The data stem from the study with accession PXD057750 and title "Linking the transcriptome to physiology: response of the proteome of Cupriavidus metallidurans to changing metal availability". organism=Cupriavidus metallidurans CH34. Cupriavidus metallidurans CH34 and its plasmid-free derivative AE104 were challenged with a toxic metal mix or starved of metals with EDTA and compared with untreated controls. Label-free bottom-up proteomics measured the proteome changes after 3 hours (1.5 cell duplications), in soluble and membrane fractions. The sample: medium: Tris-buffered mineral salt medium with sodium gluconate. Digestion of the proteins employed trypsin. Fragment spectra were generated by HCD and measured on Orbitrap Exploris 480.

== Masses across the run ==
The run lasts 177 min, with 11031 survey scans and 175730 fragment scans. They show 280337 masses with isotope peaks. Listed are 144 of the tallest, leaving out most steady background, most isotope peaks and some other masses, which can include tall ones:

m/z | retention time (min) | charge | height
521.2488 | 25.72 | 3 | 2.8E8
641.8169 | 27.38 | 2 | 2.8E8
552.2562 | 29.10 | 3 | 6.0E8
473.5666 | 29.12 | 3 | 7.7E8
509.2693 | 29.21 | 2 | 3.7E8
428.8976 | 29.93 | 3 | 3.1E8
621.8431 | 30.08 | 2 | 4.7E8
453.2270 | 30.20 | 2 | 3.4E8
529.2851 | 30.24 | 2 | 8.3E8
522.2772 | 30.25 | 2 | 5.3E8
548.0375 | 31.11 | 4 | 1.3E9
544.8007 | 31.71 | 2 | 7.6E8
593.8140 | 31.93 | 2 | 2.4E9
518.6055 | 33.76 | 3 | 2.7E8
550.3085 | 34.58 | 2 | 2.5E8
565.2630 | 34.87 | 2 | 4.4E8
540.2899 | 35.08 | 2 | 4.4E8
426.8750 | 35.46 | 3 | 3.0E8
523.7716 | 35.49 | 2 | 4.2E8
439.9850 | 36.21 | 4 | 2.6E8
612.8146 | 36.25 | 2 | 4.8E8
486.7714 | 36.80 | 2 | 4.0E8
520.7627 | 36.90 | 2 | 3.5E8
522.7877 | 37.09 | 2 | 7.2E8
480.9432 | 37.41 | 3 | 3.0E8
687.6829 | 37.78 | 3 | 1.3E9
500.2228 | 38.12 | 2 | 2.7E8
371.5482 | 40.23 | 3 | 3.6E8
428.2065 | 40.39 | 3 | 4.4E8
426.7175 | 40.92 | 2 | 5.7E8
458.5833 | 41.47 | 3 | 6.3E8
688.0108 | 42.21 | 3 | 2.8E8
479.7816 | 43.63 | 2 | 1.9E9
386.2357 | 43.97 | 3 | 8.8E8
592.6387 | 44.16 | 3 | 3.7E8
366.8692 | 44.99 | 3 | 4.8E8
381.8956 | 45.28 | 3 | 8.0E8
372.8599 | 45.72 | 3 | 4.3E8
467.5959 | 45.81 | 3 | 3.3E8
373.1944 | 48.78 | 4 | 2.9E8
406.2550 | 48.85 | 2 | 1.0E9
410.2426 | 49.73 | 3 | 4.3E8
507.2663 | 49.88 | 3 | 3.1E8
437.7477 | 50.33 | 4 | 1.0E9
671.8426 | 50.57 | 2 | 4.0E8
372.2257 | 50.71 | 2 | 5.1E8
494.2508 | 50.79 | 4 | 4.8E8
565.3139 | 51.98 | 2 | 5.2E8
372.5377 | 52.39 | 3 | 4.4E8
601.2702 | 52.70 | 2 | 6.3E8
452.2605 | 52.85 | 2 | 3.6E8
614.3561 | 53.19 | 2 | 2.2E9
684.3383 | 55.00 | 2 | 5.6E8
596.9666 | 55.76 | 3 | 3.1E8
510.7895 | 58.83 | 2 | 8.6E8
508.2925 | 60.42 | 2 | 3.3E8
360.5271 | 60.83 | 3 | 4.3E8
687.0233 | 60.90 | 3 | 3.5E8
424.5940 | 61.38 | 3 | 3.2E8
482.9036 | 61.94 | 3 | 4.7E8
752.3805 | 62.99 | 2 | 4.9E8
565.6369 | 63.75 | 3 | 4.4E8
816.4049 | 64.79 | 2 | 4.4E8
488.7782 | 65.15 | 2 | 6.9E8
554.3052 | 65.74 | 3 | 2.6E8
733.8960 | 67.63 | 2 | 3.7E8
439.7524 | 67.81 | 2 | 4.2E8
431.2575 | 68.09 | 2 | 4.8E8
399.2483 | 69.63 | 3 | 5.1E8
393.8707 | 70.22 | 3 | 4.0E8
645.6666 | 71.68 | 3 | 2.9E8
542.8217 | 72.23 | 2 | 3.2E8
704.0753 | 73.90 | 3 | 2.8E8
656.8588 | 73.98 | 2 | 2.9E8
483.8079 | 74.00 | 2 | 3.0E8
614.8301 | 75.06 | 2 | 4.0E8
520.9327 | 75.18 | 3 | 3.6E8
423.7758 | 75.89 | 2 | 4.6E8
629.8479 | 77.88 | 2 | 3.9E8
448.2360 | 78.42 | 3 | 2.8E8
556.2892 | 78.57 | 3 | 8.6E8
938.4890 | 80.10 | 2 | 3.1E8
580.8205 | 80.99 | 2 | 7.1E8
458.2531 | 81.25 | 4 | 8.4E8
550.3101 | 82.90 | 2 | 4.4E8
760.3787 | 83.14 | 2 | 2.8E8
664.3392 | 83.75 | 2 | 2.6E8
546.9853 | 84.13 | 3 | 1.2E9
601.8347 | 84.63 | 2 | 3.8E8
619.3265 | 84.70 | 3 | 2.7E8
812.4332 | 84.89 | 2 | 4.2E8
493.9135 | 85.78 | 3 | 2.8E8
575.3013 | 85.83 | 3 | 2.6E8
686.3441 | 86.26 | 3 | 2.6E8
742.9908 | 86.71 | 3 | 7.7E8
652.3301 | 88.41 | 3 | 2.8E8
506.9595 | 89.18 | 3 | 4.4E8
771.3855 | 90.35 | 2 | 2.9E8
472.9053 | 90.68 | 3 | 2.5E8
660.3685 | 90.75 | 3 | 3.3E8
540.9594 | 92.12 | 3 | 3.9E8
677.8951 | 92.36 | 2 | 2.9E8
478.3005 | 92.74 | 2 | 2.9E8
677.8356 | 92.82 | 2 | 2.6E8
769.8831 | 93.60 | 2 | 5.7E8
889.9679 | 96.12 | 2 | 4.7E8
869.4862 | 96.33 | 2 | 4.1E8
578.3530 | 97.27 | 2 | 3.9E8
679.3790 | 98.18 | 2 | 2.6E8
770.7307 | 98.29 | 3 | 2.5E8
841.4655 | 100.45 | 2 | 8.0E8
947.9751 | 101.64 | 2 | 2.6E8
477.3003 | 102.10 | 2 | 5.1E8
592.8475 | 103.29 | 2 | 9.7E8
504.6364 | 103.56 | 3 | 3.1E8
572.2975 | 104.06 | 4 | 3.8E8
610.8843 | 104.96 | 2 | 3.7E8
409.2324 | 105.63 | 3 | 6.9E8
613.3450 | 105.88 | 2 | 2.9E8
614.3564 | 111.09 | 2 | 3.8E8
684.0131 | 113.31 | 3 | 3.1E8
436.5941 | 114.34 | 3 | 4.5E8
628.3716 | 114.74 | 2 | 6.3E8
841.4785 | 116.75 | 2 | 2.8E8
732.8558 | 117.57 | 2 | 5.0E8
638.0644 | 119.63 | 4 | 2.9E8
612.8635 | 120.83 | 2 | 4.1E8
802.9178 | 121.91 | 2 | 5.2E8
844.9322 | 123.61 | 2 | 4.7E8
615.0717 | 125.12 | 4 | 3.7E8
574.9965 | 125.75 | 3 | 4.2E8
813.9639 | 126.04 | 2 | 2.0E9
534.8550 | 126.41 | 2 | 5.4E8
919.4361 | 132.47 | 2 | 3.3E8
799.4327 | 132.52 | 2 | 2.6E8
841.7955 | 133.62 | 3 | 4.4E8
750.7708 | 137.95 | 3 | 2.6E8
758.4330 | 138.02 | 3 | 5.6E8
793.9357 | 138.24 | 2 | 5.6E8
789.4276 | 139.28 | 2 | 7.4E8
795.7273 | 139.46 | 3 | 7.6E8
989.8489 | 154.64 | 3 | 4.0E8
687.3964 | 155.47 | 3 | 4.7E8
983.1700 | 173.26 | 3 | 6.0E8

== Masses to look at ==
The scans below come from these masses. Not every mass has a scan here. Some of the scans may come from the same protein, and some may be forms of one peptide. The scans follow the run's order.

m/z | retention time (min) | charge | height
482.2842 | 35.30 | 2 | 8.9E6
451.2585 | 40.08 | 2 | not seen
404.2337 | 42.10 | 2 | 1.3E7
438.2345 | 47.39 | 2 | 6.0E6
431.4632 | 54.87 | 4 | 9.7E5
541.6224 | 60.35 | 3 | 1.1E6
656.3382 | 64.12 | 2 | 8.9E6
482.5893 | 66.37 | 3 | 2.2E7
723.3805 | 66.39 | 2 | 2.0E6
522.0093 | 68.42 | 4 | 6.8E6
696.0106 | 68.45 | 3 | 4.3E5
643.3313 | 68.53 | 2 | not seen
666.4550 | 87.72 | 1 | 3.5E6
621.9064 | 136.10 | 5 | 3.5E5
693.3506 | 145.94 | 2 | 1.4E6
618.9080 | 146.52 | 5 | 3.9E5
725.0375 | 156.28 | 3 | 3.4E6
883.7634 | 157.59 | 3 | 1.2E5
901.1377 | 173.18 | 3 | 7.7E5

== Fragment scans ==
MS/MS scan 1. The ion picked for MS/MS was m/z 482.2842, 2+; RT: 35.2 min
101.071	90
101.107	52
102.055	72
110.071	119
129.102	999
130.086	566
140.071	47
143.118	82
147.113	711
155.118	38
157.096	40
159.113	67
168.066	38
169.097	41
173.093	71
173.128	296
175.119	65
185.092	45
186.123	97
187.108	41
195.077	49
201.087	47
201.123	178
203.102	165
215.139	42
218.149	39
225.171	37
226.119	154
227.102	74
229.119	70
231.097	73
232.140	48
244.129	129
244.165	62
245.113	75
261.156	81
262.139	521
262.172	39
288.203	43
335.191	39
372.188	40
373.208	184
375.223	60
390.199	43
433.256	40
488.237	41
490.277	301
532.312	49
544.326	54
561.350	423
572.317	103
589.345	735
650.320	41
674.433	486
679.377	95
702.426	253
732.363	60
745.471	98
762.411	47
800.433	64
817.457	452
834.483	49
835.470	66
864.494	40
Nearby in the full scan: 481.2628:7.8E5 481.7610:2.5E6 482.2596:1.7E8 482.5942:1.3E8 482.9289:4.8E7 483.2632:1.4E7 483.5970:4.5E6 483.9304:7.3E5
Proposed peptide: RLYGVIDK
Probability: 85%
Fragment ions: 101.107 imm K | 129.102 y1-H2O | 130.086 y1-NH3 | 147.113 y1 | 157.096 internal-GV | 201.123 internal-ID-CO | 229.119 internal-ID | 244.129 y2-H2O | 245.113 y2-NH3 | 262.139 y2 | 375.223 y3 | 433.256 b3 | 490.277 b4 | 561.350 a5 | 572.317 b5-NH3 | 589.345 b5 | 674.433 a6 | 702.426 b6 | 800.433 b7-NH3 | 817.457 b7

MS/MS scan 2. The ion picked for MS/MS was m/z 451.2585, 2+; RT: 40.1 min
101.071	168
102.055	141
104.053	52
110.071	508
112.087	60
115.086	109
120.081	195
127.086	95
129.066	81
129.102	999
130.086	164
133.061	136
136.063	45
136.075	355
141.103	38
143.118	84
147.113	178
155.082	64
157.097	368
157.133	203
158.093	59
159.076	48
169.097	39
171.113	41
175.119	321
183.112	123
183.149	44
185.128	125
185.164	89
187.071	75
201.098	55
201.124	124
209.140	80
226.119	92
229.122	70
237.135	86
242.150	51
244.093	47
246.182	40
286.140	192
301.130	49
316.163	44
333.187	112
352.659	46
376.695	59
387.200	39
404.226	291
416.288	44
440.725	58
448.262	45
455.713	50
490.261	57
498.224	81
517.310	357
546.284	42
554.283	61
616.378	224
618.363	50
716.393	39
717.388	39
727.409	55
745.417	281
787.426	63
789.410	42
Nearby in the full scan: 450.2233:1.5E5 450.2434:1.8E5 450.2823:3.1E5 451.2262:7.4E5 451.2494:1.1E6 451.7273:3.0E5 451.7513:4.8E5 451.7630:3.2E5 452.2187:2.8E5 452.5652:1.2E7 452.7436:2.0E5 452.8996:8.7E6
Proposed peptide: GVEVLASAR
Probability: 99%
Fragment ions: 102.055 imm E | 112.087 imm R-NH3 | 129.102 a2 | 157.097 b2 | 157.133 internal-LA-CO | 158.093 y1-NH3 | 159.076 internal-AS | 175.119 y1 | 185.128 internal-LA | 286.140 b3 | 316.163 y3-NH3 | 333.187 y3 | 387.200 y4-NH3 | 404.226 y4 | 517.310 y5 | 616.378 y6 | 745.417 y7

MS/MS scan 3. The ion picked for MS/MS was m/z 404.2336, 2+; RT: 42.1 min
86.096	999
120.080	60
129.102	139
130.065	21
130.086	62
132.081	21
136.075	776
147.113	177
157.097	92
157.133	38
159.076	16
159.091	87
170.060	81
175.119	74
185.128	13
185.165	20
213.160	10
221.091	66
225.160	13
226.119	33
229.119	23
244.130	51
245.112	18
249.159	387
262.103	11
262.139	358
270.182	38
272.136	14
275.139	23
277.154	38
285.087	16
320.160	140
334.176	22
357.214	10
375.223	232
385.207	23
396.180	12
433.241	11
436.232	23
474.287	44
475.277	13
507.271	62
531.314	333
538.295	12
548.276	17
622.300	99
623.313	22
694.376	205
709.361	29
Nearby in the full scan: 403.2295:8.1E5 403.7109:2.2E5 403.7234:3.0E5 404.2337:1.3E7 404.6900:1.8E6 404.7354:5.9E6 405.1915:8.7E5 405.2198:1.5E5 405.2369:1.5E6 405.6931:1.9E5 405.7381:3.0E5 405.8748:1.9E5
Against scan 1, this peptide measures about 156.10 Da lighter. The peaks in common include scan 1's y1, y2 and y3. Moved by the same mass: scan 1's b3 to 277.154 (b2 here), b4 to 334.176 (b3 here), b5 to 433.241 (b4 here).
Proposed peptide: LYGVIDK
Probability: 99%
Fragment ions: 86.096 imm L/I | 129.102 y1-H2O | 130.086 y1-NH3 | 136.075 imm Y | 147.113 y1 | 157.097 internal-GV | 185.165 internal-VI-CO | 213.160 internal-VI | 221.091 internal-YG | 229.119 internal-ID | 244.130 y2-H2O | 245.112 y2-NH3 | 249.159 a2 | 262.139 y2 | 270.182 internal-GVI | 277.154 b2 | 320.160 internal-YGV | 334.176 b3 | 357.214 y3-H2O | 375.223 y3 | 385.207 internal-GVID | 433.241 b4 | 474.287 y4 | 531.314 y5 | 694.376 y6

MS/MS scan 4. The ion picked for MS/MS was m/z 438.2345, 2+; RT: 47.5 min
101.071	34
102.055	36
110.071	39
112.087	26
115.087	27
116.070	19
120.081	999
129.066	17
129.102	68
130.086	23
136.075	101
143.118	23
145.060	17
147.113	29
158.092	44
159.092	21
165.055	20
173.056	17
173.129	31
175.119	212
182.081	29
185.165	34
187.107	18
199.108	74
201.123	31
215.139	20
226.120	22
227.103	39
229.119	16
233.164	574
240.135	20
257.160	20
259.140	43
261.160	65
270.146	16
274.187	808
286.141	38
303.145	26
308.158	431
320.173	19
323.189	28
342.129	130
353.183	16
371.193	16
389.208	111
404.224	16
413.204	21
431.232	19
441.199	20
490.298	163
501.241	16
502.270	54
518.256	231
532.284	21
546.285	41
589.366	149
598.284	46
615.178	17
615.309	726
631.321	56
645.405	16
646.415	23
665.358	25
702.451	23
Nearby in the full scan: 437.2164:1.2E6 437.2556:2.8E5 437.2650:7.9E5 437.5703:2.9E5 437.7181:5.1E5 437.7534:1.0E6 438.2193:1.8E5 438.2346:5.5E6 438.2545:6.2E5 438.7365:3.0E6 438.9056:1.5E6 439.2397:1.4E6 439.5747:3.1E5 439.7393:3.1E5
Proposed peptide: FLPEDVR
Probability: 80%
Fragment ions: 102.055 imm E | 112.087 imm R-NH3 | 120.081 imm F | 158.092 y1-NH3 | 175.119 y1 | 199.108 internal-PE-CO | 227.103 internal-PE | 233.164 a2 | 257.160 y2-NH3 | 261.160 b2 | 274.187 y2 | 308.158 y5++ | 342.129 internal-PED | 441.199 internal-PEDV | 518.256 y4 | 598.284 y5-NH3 | 615.309 y5
Likely also present: GDIVTLTR [z=2] - 173.056 b2 | 286.141 b3 | 490.298 y4 | 589.366 y5 | 702.451 y6

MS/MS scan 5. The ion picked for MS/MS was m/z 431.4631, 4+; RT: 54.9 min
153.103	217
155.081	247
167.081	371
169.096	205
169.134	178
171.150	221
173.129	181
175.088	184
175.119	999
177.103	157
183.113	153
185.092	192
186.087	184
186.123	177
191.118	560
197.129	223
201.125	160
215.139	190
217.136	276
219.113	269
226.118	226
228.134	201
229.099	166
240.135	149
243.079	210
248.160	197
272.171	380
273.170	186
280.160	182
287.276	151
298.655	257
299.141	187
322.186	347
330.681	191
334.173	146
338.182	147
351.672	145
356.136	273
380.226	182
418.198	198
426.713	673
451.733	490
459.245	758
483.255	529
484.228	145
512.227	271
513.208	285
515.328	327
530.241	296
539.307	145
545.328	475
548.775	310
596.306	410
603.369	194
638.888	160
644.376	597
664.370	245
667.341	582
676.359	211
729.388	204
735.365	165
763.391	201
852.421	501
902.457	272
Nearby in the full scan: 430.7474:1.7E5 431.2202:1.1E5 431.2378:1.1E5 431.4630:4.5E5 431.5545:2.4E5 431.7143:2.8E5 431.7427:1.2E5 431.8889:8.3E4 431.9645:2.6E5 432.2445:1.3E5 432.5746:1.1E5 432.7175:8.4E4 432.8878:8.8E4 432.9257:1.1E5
Proposed peptide: QMGGVGPMLGQAHHFR
Probability: 99%
Fragment ions: 175.119 y1 | 243.079 b2-NH3 | 298.655 y4++ | 322.186 y2 | 334.173 y5++ | 356.136 b4-H2O | 418.198 y7-NH3++ | 426.713 y7++ | 459.245 y3 | 483.255 y8++ | 512.227 b6-H2O | 513.208 b6-NH3 | 530.241 b6 | 548.775 y9++ | 596.306 y4 | 667.341 y5 | 852.421 y7

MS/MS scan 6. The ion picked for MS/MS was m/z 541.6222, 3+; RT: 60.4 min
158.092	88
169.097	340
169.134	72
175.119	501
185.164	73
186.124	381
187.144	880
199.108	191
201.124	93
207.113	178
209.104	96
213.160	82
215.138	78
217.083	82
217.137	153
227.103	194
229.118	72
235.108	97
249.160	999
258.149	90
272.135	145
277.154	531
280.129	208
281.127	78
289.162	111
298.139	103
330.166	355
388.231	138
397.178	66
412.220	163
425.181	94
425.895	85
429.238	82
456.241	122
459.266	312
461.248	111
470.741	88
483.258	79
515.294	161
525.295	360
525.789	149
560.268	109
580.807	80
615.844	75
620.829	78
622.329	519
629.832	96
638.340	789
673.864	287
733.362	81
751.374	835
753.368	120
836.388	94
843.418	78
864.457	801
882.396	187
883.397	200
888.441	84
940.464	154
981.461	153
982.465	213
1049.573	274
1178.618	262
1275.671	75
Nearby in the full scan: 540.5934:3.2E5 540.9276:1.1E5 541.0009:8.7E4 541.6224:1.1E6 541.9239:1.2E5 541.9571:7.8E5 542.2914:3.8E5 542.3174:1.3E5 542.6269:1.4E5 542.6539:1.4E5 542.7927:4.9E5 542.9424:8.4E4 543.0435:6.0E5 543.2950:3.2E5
Proposed peptide: IYAPEK[Carbamidomethyl]IEYAVNR
Probability: 75%
Fragment ions: 158.092 y1-NH3 | 169.097 internal-AP | 175.119 y1 | 199.108 internal-PE-CO | 207.113 internal-YA-CO | 227.103 internal-PE | 235.108 internal-YA | 249.160 a2 | 272.135 y2-NH3 | 277.154 b2 | 280.129 internal-APE-H2O | 289.162 y2 | 298.139 internal-APE | 388.231 y3 | 412.220 internal-PEK[Carbamidomethyl] | 425.895 y10+++ | 459.266 y4 | 483.258 internal-APEK[Carbamidomethyl] | 525.295 y8++ | 580.807 y9-H2O++ | 622.329 y5 | 638.340 y10++ | 673.864 y11++ | 733.362 y6-H2O | 751.374 y6 | 864.457 y7 | 1049.573 y8 | 1178.618 y9 | 1275.671 y10

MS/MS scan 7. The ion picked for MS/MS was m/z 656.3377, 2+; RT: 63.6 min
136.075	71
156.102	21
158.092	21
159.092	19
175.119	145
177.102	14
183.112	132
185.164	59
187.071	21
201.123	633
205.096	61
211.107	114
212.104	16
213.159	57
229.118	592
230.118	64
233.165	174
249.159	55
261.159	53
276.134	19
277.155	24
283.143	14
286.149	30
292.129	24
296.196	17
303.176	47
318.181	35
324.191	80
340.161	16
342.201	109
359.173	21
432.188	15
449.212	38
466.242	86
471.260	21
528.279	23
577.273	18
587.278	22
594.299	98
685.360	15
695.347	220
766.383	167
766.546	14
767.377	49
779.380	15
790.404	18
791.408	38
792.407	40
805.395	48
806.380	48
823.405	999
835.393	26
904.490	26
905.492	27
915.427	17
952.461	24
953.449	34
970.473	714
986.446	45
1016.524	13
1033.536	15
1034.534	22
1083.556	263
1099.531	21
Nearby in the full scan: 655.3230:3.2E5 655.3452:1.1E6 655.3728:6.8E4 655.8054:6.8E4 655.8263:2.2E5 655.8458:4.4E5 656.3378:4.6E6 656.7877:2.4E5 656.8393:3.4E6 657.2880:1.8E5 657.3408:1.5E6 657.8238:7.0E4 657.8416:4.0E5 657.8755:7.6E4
Proposed peptide: EVLFGATQYQR
Probability: 99%
Fragment ions: 136.075 imm Y | 158.092 y1-NH3 | 175.119 y1 | 177.102 internal-FG-CO | 185.164 internal-VL-CO | 201.123 a2 | 205.096 internal-FG | 211.107 b2-H2O | 213.159 internal-VL | 229.118 b2 | 233.165 internal-LF-CO | 261.159 internal-LF | 276.134 internal-FGA | 286.149 y2-NH3 | 292.129 internal-QY | 303.176 y2 | 318.181 internal-LFG | 324.191 b3-H2O | 342.201 b3 | 449.212 y3-NH3 | 466.242 y3 | 471.260 b4-H2O | 528.279 b5-H2O | 577.273 y4-NH3 | 594.299 y4 | 695.347 y5 | 766.383 y6 | 805.395 y7-H2O | 806.380 y7-NH3 | 823.405 y7 | 952.461 y8-H2O | 953.449 y8-NH3 | 970.473 y8 | 1083.556 y9

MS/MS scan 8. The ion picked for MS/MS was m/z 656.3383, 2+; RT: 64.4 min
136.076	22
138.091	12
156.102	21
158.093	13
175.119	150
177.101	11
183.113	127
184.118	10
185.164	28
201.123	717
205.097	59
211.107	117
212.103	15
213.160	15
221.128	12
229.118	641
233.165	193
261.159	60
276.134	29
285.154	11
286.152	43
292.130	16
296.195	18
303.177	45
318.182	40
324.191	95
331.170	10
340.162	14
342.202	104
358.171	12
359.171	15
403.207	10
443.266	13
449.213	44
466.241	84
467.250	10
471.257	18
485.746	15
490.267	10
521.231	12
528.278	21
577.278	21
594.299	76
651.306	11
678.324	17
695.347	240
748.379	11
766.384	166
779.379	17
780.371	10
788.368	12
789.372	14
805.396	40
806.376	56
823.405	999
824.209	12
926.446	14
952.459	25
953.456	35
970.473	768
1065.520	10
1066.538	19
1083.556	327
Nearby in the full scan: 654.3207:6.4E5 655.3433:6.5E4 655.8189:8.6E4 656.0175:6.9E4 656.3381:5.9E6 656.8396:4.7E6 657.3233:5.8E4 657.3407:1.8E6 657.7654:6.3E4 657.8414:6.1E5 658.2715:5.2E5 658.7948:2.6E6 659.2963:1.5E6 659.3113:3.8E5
Same precursor as scan 7. The peaks in common include that scan's y2, y3, y4, y5, y6, y7, y8 and y9.
Proposed peptide: EVLFGATQYQR
Probability: 99%
Fragment ions: 136.076 imm Y | 158.093 y1-NH3 | 175.119 y1 | 177.101 internal-FG-CO | 185.164 internal-VL-CO | 201.123 a2 | 205.097 internal-FG | 211.107 b2-H2O | 213.160 internal-VL | 229.118 b2 | 233.165 internal-LF-CO | 261.159 internal-LF | 276.134 internal-FGA | 286.152 y2-NH3 | 292.130 internal-QY | 303.177 y2 | 318.182 internal-LFG | 324.191 b3-H2O | 342.202 b3 | 358.171 internal-GATQ | 449.213 y3-NH3 | 466.241 y3 | 471.257 b4-H2O | 521.231 internal-TQYQ | 528.278 b5-H2O | 577.278 y4-NH3 | 594.299 y4 | 678.324 y5-NH3 | 695.347 y5 | 748.379 y6-H2O | 766.384 y6 | 805.396 y7-H2O | 806.376 y7-NH3 | 823.405 y7 | 952.459 y8-H2O | 970.473 y8 | 1066.538 y9-NH3 | 1083.556 y9

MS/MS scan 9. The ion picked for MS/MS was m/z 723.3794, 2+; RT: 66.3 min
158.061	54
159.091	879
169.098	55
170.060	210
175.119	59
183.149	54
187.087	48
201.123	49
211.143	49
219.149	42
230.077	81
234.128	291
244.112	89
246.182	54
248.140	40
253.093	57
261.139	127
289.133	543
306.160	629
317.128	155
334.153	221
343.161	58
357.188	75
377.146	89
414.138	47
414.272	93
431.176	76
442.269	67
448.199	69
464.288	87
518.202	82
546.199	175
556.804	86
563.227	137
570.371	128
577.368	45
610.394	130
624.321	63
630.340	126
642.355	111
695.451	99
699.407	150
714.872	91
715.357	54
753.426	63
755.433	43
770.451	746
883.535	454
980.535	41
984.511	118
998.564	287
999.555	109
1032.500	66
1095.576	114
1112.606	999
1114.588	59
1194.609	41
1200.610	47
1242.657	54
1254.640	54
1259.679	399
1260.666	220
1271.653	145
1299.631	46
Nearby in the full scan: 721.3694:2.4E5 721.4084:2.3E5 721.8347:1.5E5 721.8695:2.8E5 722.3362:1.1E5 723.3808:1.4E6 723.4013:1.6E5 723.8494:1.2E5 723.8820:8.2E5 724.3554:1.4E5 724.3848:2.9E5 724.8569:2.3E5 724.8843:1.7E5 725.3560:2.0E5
Proposed peptide: WFNDIAERPAVK
Probability: 99%
Fragment ions: 159.091 imm W | 169.098 internal-PA | 230.077 internal-ND | 246.182 y2 | 306.160 a2 | 334.153 b2 | 343.161 internal-NDI | 357.188 internal-AER | 377.146 internal-FND | 414.272 y4 | 431.176 b3-NH3 | 442.269 y8++ | 448.199 b3 | 546.199 b4-NH3 | 556.804 y10++ | 563.227 b4 | 570.371 y5 | 630.340 y11++ | 699.407 y6 | 714.872 p-NH3++ | 753.426 y7-NH3 | 770.451 y7 | 883.535 y8 | 980.535 y9-H2O | 998.564 y9 | 1032.500 b8 | 1095.576 y10-NH3 | 1112.606 y10 | 1242.657 y11-NH3 | 1259.679 y11 | 1271.653 a11 | 1299.631 b11

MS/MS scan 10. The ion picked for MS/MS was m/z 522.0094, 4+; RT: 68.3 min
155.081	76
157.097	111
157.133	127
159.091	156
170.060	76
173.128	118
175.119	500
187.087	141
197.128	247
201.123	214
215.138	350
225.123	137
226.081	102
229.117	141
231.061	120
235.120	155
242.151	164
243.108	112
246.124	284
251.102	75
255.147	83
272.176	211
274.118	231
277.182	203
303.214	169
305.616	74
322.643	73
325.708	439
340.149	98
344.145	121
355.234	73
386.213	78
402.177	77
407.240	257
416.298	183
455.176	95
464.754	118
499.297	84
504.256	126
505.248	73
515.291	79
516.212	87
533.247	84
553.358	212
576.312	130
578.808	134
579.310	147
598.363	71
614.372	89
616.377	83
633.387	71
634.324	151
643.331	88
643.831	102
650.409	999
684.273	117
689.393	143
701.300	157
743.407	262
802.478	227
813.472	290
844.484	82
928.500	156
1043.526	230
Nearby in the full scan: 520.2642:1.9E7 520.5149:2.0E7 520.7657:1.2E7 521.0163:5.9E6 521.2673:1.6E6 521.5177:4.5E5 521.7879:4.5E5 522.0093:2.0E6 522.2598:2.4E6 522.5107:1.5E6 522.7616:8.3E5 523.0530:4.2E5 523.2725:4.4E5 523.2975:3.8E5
Proposed peptide: SWQNQGVELDDYPHLKR
Probability: 99%
Fragment ions: 157.097 internal-GV | 159.091 imm W | 175.119 y1 | 201.123 internal-VE-CO | 229.117 internal-VE | 231.061 internal-DD | 235.120 internal-PH | 243.108 internal-QN | 246.124 a2 | 274.118 b2 | 277.182 y4++ | 303.214 y2 | 325.708 y5++ | 344.145 internal-LDD | 402.177 b3 | 407.240 y6++ | 416.298 y3 | 464.754 y7++ | 553.358 y4 | 578.808 y9++ | 579.310 y9++ iso1 | 633.387 y5-NH3 | 634.324 y10-H2O++ | 643.331 y10++ | 643.831 y10++ iso1 | 650.409 y5 | 684.273 b6-NH3 | 701.300 b6 | 813.472 y6 | 928.500 y7 | 1043.526 y8

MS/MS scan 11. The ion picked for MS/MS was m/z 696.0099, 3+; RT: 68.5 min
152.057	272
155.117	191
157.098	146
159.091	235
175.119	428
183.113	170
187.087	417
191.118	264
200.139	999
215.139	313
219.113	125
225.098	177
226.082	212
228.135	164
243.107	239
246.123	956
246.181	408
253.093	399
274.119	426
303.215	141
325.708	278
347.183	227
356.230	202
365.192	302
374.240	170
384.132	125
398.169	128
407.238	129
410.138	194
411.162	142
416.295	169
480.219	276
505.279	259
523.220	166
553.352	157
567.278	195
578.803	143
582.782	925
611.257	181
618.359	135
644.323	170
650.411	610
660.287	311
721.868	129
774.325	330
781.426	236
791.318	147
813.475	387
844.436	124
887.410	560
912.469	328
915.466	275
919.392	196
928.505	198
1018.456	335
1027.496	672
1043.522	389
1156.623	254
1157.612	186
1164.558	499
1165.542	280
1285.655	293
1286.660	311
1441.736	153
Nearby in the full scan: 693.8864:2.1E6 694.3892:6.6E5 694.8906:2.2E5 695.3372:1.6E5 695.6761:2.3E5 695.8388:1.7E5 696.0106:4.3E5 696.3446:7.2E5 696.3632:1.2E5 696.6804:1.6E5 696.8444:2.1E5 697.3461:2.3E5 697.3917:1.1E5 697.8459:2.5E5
Proposed peptide: SWQNQGVELDDYPHLKR at M+1
Probability: 98%
Fragment ions: 159.091 imm W | 175.119 y1 | 200.139 y3-NH3++ | 246.123 a2 | 274.119 b2 | 303.215 y2 | 325.708 y5++ | 407.238 y6++ | 416.295 y3 | 553.352 y4 | 578.803 y9++ | 650.411 y5 | 813.475 y6 | 928.505 y7 | 1043.522 y8 | 1156.623 y9 | 1285.655 y10 | 1286.660 y10 iso1 | 1441.736 y12

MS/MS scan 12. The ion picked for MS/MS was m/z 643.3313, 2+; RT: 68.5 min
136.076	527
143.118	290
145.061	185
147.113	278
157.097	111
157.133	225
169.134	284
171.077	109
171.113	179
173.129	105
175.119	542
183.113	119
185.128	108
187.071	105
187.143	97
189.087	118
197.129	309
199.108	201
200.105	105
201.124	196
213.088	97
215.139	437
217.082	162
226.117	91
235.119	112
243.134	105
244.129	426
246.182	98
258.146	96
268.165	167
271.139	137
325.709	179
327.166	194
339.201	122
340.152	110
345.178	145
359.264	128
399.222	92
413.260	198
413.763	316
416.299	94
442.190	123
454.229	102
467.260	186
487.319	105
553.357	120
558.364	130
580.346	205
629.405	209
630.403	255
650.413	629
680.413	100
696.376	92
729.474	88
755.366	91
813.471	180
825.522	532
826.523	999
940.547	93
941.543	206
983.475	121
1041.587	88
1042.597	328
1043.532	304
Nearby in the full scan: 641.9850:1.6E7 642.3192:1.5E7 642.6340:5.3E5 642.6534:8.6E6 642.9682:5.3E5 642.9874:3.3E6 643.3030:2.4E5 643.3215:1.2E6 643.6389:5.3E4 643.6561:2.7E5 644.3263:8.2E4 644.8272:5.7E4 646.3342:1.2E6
Against scan 10, the neutral mass is about 799.36 Da lighter. The peaks in common include that scan's y1, y3, y4, y5, y5++, y6 and y8.
Proposed peptide: ELDDYPHLKR
Probability: 99%
Fragment ions: 136.076 imm Y | 175.119 y1 | 215.139 a2 | 243.134 b2 | 325.709 y5++ | 340.152 b3-H2O | 416.299 y3 | 553.357 y4 | 650.413 y5 | 813.471 y6 | 1043.532 y8

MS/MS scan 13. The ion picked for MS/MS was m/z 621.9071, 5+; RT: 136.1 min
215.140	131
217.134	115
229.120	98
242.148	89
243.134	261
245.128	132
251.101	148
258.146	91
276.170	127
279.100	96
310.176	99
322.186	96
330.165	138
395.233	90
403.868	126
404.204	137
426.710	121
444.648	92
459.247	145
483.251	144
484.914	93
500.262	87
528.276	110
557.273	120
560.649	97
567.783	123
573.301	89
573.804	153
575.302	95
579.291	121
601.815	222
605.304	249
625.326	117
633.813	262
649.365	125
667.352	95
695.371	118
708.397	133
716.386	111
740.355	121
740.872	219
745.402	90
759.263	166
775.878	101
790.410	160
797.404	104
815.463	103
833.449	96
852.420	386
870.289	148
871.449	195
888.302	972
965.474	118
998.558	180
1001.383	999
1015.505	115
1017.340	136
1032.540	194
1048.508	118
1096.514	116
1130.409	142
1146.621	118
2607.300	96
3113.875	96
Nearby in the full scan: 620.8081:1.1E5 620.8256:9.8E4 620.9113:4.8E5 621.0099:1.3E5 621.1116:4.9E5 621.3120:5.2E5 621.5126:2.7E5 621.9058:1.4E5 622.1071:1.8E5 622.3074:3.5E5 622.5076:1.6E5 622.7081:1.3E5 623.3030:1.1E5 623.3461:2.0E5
Relative to scan 5, this peptide measures about 1382.68 Da heavier. The peaks in common include that scan's y2, y3, y5, y7, y7++ and y8++.
Proposed peptide: GKYEALQWLMFQMGGVGPM[Oxidation]LGQAHHFR
Probability: 90%
Fragment ions: 322.186 y2 | 403.868 y10+++ | 404.204 y10+++ iso1 | 426.710 y7++ | 459.247 y3 | 483.251 y8++ | 573.301 y10-CH4SO++ | 601.815 b10-H2O++ | 605.304 y10++ | 633.813 y11++ | 667.352 y5 | 740.355 y14++ | 790.410 b7 | 852.420 y7

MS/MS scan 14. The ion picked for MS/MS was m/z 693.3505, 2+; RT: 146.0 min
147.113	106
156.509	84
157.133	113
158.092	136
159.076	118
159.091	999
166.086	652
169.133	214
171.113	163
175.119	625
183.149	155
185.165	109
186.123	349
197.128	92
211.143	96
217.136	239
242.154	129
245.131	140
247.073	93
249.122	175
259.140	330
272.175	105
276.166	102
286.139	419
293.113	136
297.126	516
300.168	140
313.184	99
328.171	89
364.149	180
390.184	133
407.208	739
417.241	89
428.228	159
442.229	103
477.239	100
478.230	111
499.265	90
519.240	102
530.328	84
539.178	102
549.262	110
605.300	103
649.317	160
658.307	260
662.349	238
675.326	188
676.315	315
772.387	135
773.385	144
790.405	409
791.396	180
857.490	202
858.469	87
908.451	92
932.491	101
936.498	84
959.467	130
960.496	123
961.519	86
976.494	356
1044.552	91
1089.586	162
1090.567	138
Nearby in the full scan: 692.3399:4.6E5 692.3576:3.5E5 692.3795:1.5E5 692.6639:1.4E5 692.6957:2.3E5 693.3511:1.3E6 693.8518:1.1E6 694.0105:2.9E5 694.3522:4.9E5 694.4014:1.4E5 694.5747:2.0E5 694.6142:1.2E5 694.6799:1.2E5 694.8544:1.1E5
Proposed peptide: GKYEALQWLMF
Probability: 99%
Fragment ions: 159.091 imm W | 166.086 y1 | 186.123 b2 | 297.126 y2 | 313.184 internal-ALQ | 364.149 internal-YEA | 428.228 internal-LQW | 442.229 internal-EALQ | 478.230 b4 | 499.265 internal-ALQW | 549.262 b5 | 662.349 b6 | 772.387 b7-H2O | 773.385 b7-NH3 | 790.405 b7 | 959.467 b8-NH3 | 976.494 b8 | 1089.586 b9

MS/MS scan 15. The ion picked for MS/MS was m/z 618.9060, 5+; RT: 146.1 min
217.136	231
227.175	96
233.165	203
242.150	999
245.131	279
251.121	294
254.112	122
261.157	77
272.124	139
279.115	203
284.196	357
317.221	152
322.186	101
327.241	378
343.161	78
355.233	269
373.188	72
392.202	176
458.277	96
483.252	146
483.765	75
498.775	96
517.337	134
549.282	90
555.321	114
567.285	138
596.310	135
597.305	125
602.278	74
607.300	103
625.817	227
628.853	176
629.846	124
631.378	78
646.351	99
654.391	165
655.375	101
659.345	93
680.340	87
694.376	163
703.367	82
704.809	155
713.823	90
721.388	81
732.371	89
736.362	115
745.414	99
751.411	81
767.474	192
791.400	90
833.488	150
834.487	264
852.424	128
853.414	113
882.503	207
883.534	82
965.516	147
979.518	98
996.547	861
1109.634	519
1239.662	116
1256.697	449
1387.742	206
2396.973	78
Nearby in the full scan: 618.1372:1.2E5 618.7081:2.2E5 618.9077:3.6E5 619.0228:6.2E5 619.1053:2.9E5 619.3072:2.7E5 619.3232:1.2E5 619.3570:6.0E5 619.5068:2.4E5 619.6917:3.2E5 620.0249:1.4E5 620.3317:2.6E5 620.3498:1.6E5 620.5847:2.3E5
Proposed peptide: GKYEALQ[Deamidated]WLMFQMGGVGPMLGQAHHFR
Probability: 50%
Competing matches: GKYEALQWLMFQMGGVGPMLGQAHHFR at M+1, 40%
The 1 Da shift has two readings: isotope or deamidation.
Fragment ions (top candidate): 322.186 y2 | 483.252 y8++ | 596.310 y4 | 597.305 y10++ | 625.817 y11++ | 732.371 y14++ | 791.400 b7 | 852.424 y7 | 853.414 y16-NH3++ | 965.516 y8

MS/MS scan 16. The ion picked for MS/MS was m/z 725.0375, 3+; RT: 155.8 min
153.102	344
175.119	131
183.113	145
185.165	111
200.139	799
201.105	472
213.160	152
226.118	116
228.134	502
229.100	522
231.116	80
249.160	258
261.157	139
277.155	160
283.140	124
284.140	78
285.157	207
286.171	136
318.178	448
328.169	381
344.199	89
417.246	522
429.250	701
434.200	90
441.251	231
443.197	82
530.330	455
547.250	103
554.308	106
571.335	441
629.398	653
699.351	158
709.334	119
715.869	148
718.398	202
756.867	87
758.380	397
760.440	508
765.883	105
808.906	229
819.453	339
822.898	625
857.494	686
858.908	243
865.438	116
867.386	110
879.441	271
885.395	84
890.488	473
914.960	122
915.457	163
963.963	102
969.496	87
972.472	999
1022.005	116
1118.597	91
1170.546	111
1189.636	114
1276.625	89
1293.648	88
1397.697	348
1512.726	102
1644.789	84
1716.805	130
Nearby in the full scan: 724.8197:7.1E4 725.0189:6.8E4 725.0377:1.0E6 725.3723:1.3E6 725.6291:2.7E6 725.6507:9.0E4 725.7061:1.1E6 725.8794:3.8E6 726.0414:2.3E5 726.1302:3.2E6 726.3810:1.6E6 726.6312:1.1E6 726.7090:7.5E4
Proposed peptide: YLAGDTYTVADIATFPWLR
Probability: 99%
Fragment ions: 175.119 y1 | 249.160 a2 | 277.155 b2 | 286.171 y4++ | 554.308 y4-NH3 | 571.335 y4 | 718.398 y5 | 819.453 y6 | 867.386 b8-H2O | 885.395 b8 | 890.488 y7 | 1118.597 y9 | 1189.636 y10

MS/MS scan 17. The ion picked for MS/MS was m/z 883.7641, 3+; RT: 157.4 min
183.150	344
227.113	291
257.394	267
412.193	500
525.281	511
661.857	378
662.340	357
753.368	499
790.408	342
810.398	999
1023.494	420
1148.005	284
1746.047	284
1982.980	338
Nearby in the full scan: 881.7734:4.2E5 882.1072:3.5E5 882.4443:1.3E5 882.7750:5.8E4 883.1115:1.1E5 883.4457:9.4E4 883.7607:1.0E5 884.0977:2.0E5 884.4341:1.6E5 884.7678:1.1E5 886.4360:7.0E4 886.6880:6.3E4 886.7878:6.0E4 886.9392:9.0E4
Proposed peptide: GKYEALQWLMFQMGGVGPMLGQAH
Probability: 90%
Fragment ions: 227.113 y2 | 412.193 y4 | 525.281 y5 | 662.340 b6 | 753.368 y7 | 790.408 b7 | 810.398 y8 | 1023.494 y11

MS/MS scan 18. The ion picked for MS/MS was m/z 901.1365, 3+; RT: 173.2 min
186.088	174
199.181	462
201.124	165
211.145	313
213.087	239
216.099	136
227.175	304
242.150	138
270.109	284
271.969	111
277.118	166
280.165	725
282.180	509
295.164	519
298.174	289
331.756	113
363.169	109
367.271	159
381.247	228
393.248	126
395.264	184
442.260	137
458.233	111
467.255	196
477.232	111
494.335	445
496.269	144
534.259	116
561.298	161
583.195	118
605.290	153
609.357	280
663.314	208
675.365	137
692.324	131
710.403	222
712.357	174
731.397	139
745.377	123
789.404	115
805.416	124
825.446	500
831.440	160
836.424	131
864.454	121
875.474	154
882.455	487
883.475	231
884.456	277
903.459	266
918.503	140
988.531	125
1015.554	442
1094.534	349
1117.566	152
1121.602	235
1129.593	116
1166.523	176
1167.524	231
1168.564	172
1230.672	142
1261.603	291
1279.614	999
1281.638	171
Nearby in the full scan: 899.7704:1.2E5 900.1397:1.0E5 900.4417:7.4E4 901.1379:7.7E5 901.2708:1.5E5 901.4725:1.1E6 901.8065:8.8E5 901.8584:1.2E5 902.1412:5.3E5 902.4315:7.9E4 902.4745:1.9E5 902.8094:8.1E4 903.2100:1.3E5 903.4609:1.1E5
Proposed peptide: IPAIVDTDGPDGQPISLFESGAILLY
Probability: 90%
Fragment ions: 211.145 b2 | 216.099 internal-SGA | 242.150 internal-GAI | 270.109 internal-DGP | 280.165 internal-PIS-H2O | 282.180 b3 | 295.164 y2 | 298.174 internal-PIS | 367.271 a4 | 381.247 internal-PAIV | 395.264 b4 | 477.232 internal-SLFE | 494.335 b5 | 609.357 b6 | 710.403 b7 | 864.454 b9-H2O | 882.455 b9 | 1094.534 b11 | 1261.603 b13-H2O | 1279.614 b13

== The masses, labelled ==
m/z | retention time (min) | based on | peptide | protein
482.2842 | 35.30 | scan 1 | RLYGVIDK | gstI
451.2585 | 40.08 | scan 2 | GVEVLASAR | gstI
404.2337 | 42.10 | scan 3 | LYGVIDK | gstI
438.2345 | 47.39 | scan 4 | FLPEDVR (uncertain) | gstI, if the peptide is right
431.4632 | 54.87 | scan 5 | QMGGVGPMLGQAHHFR | gstI
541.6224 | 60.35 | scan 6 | IYAPEK[Carbamidomethyl]IEYAVNR (uncertain) | gstI, if the peptide is right
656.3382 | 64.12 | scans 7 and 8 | EVLFGATQYQR | gstI
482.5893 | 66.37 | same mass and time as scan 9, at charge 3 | WFNDIAERPAVK | gstI
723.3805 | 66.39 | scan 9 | WFNDIAERPAVK | gstI
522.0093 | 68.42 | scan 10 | SWQNQGVELDDYPHLKR | gstI
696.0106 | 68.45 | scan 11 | SWQNQGVELDDYPHLKR at M+1 | gstI
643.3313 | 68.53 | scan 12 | ELDDYPHLKR | gstI
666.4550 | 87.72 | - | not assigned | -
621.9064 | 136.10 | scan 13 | GKYEALQWLMFQMGGVGPM[Oxidation]LGQAHHFR | gstI
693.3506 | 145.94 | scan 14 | GKYEALQWLMF | gstI
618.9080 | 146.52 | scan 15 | GKYEALQ[Deamidated]WLMFQMGGVGPMLGQAHHFR (uncertain) | gstI
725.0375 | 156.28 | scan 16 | YLAGDTYTVADIATFPWLR | gstI
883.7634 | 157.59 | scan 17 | GKYEALQWLMFQMGGVGPMLGQAH | gstI
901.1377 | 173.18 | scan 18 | IPAIVDTDGPDGQPISLFESGAILLY | gstI

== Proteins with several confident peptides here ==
- Scans 1, 2, 3, 5, 7, 8, 9, 10, 11, 12, 13, 14, 15, 16, 17 and 18: 13 peptides of Glutathione S-transferase (gstI, Q1LPS3). These scans cover residues 52-77, 92-118, 138-145, 152-199, 201-209 and 219-229 of its 230 residues. Scans 4 and 6 may belong here too.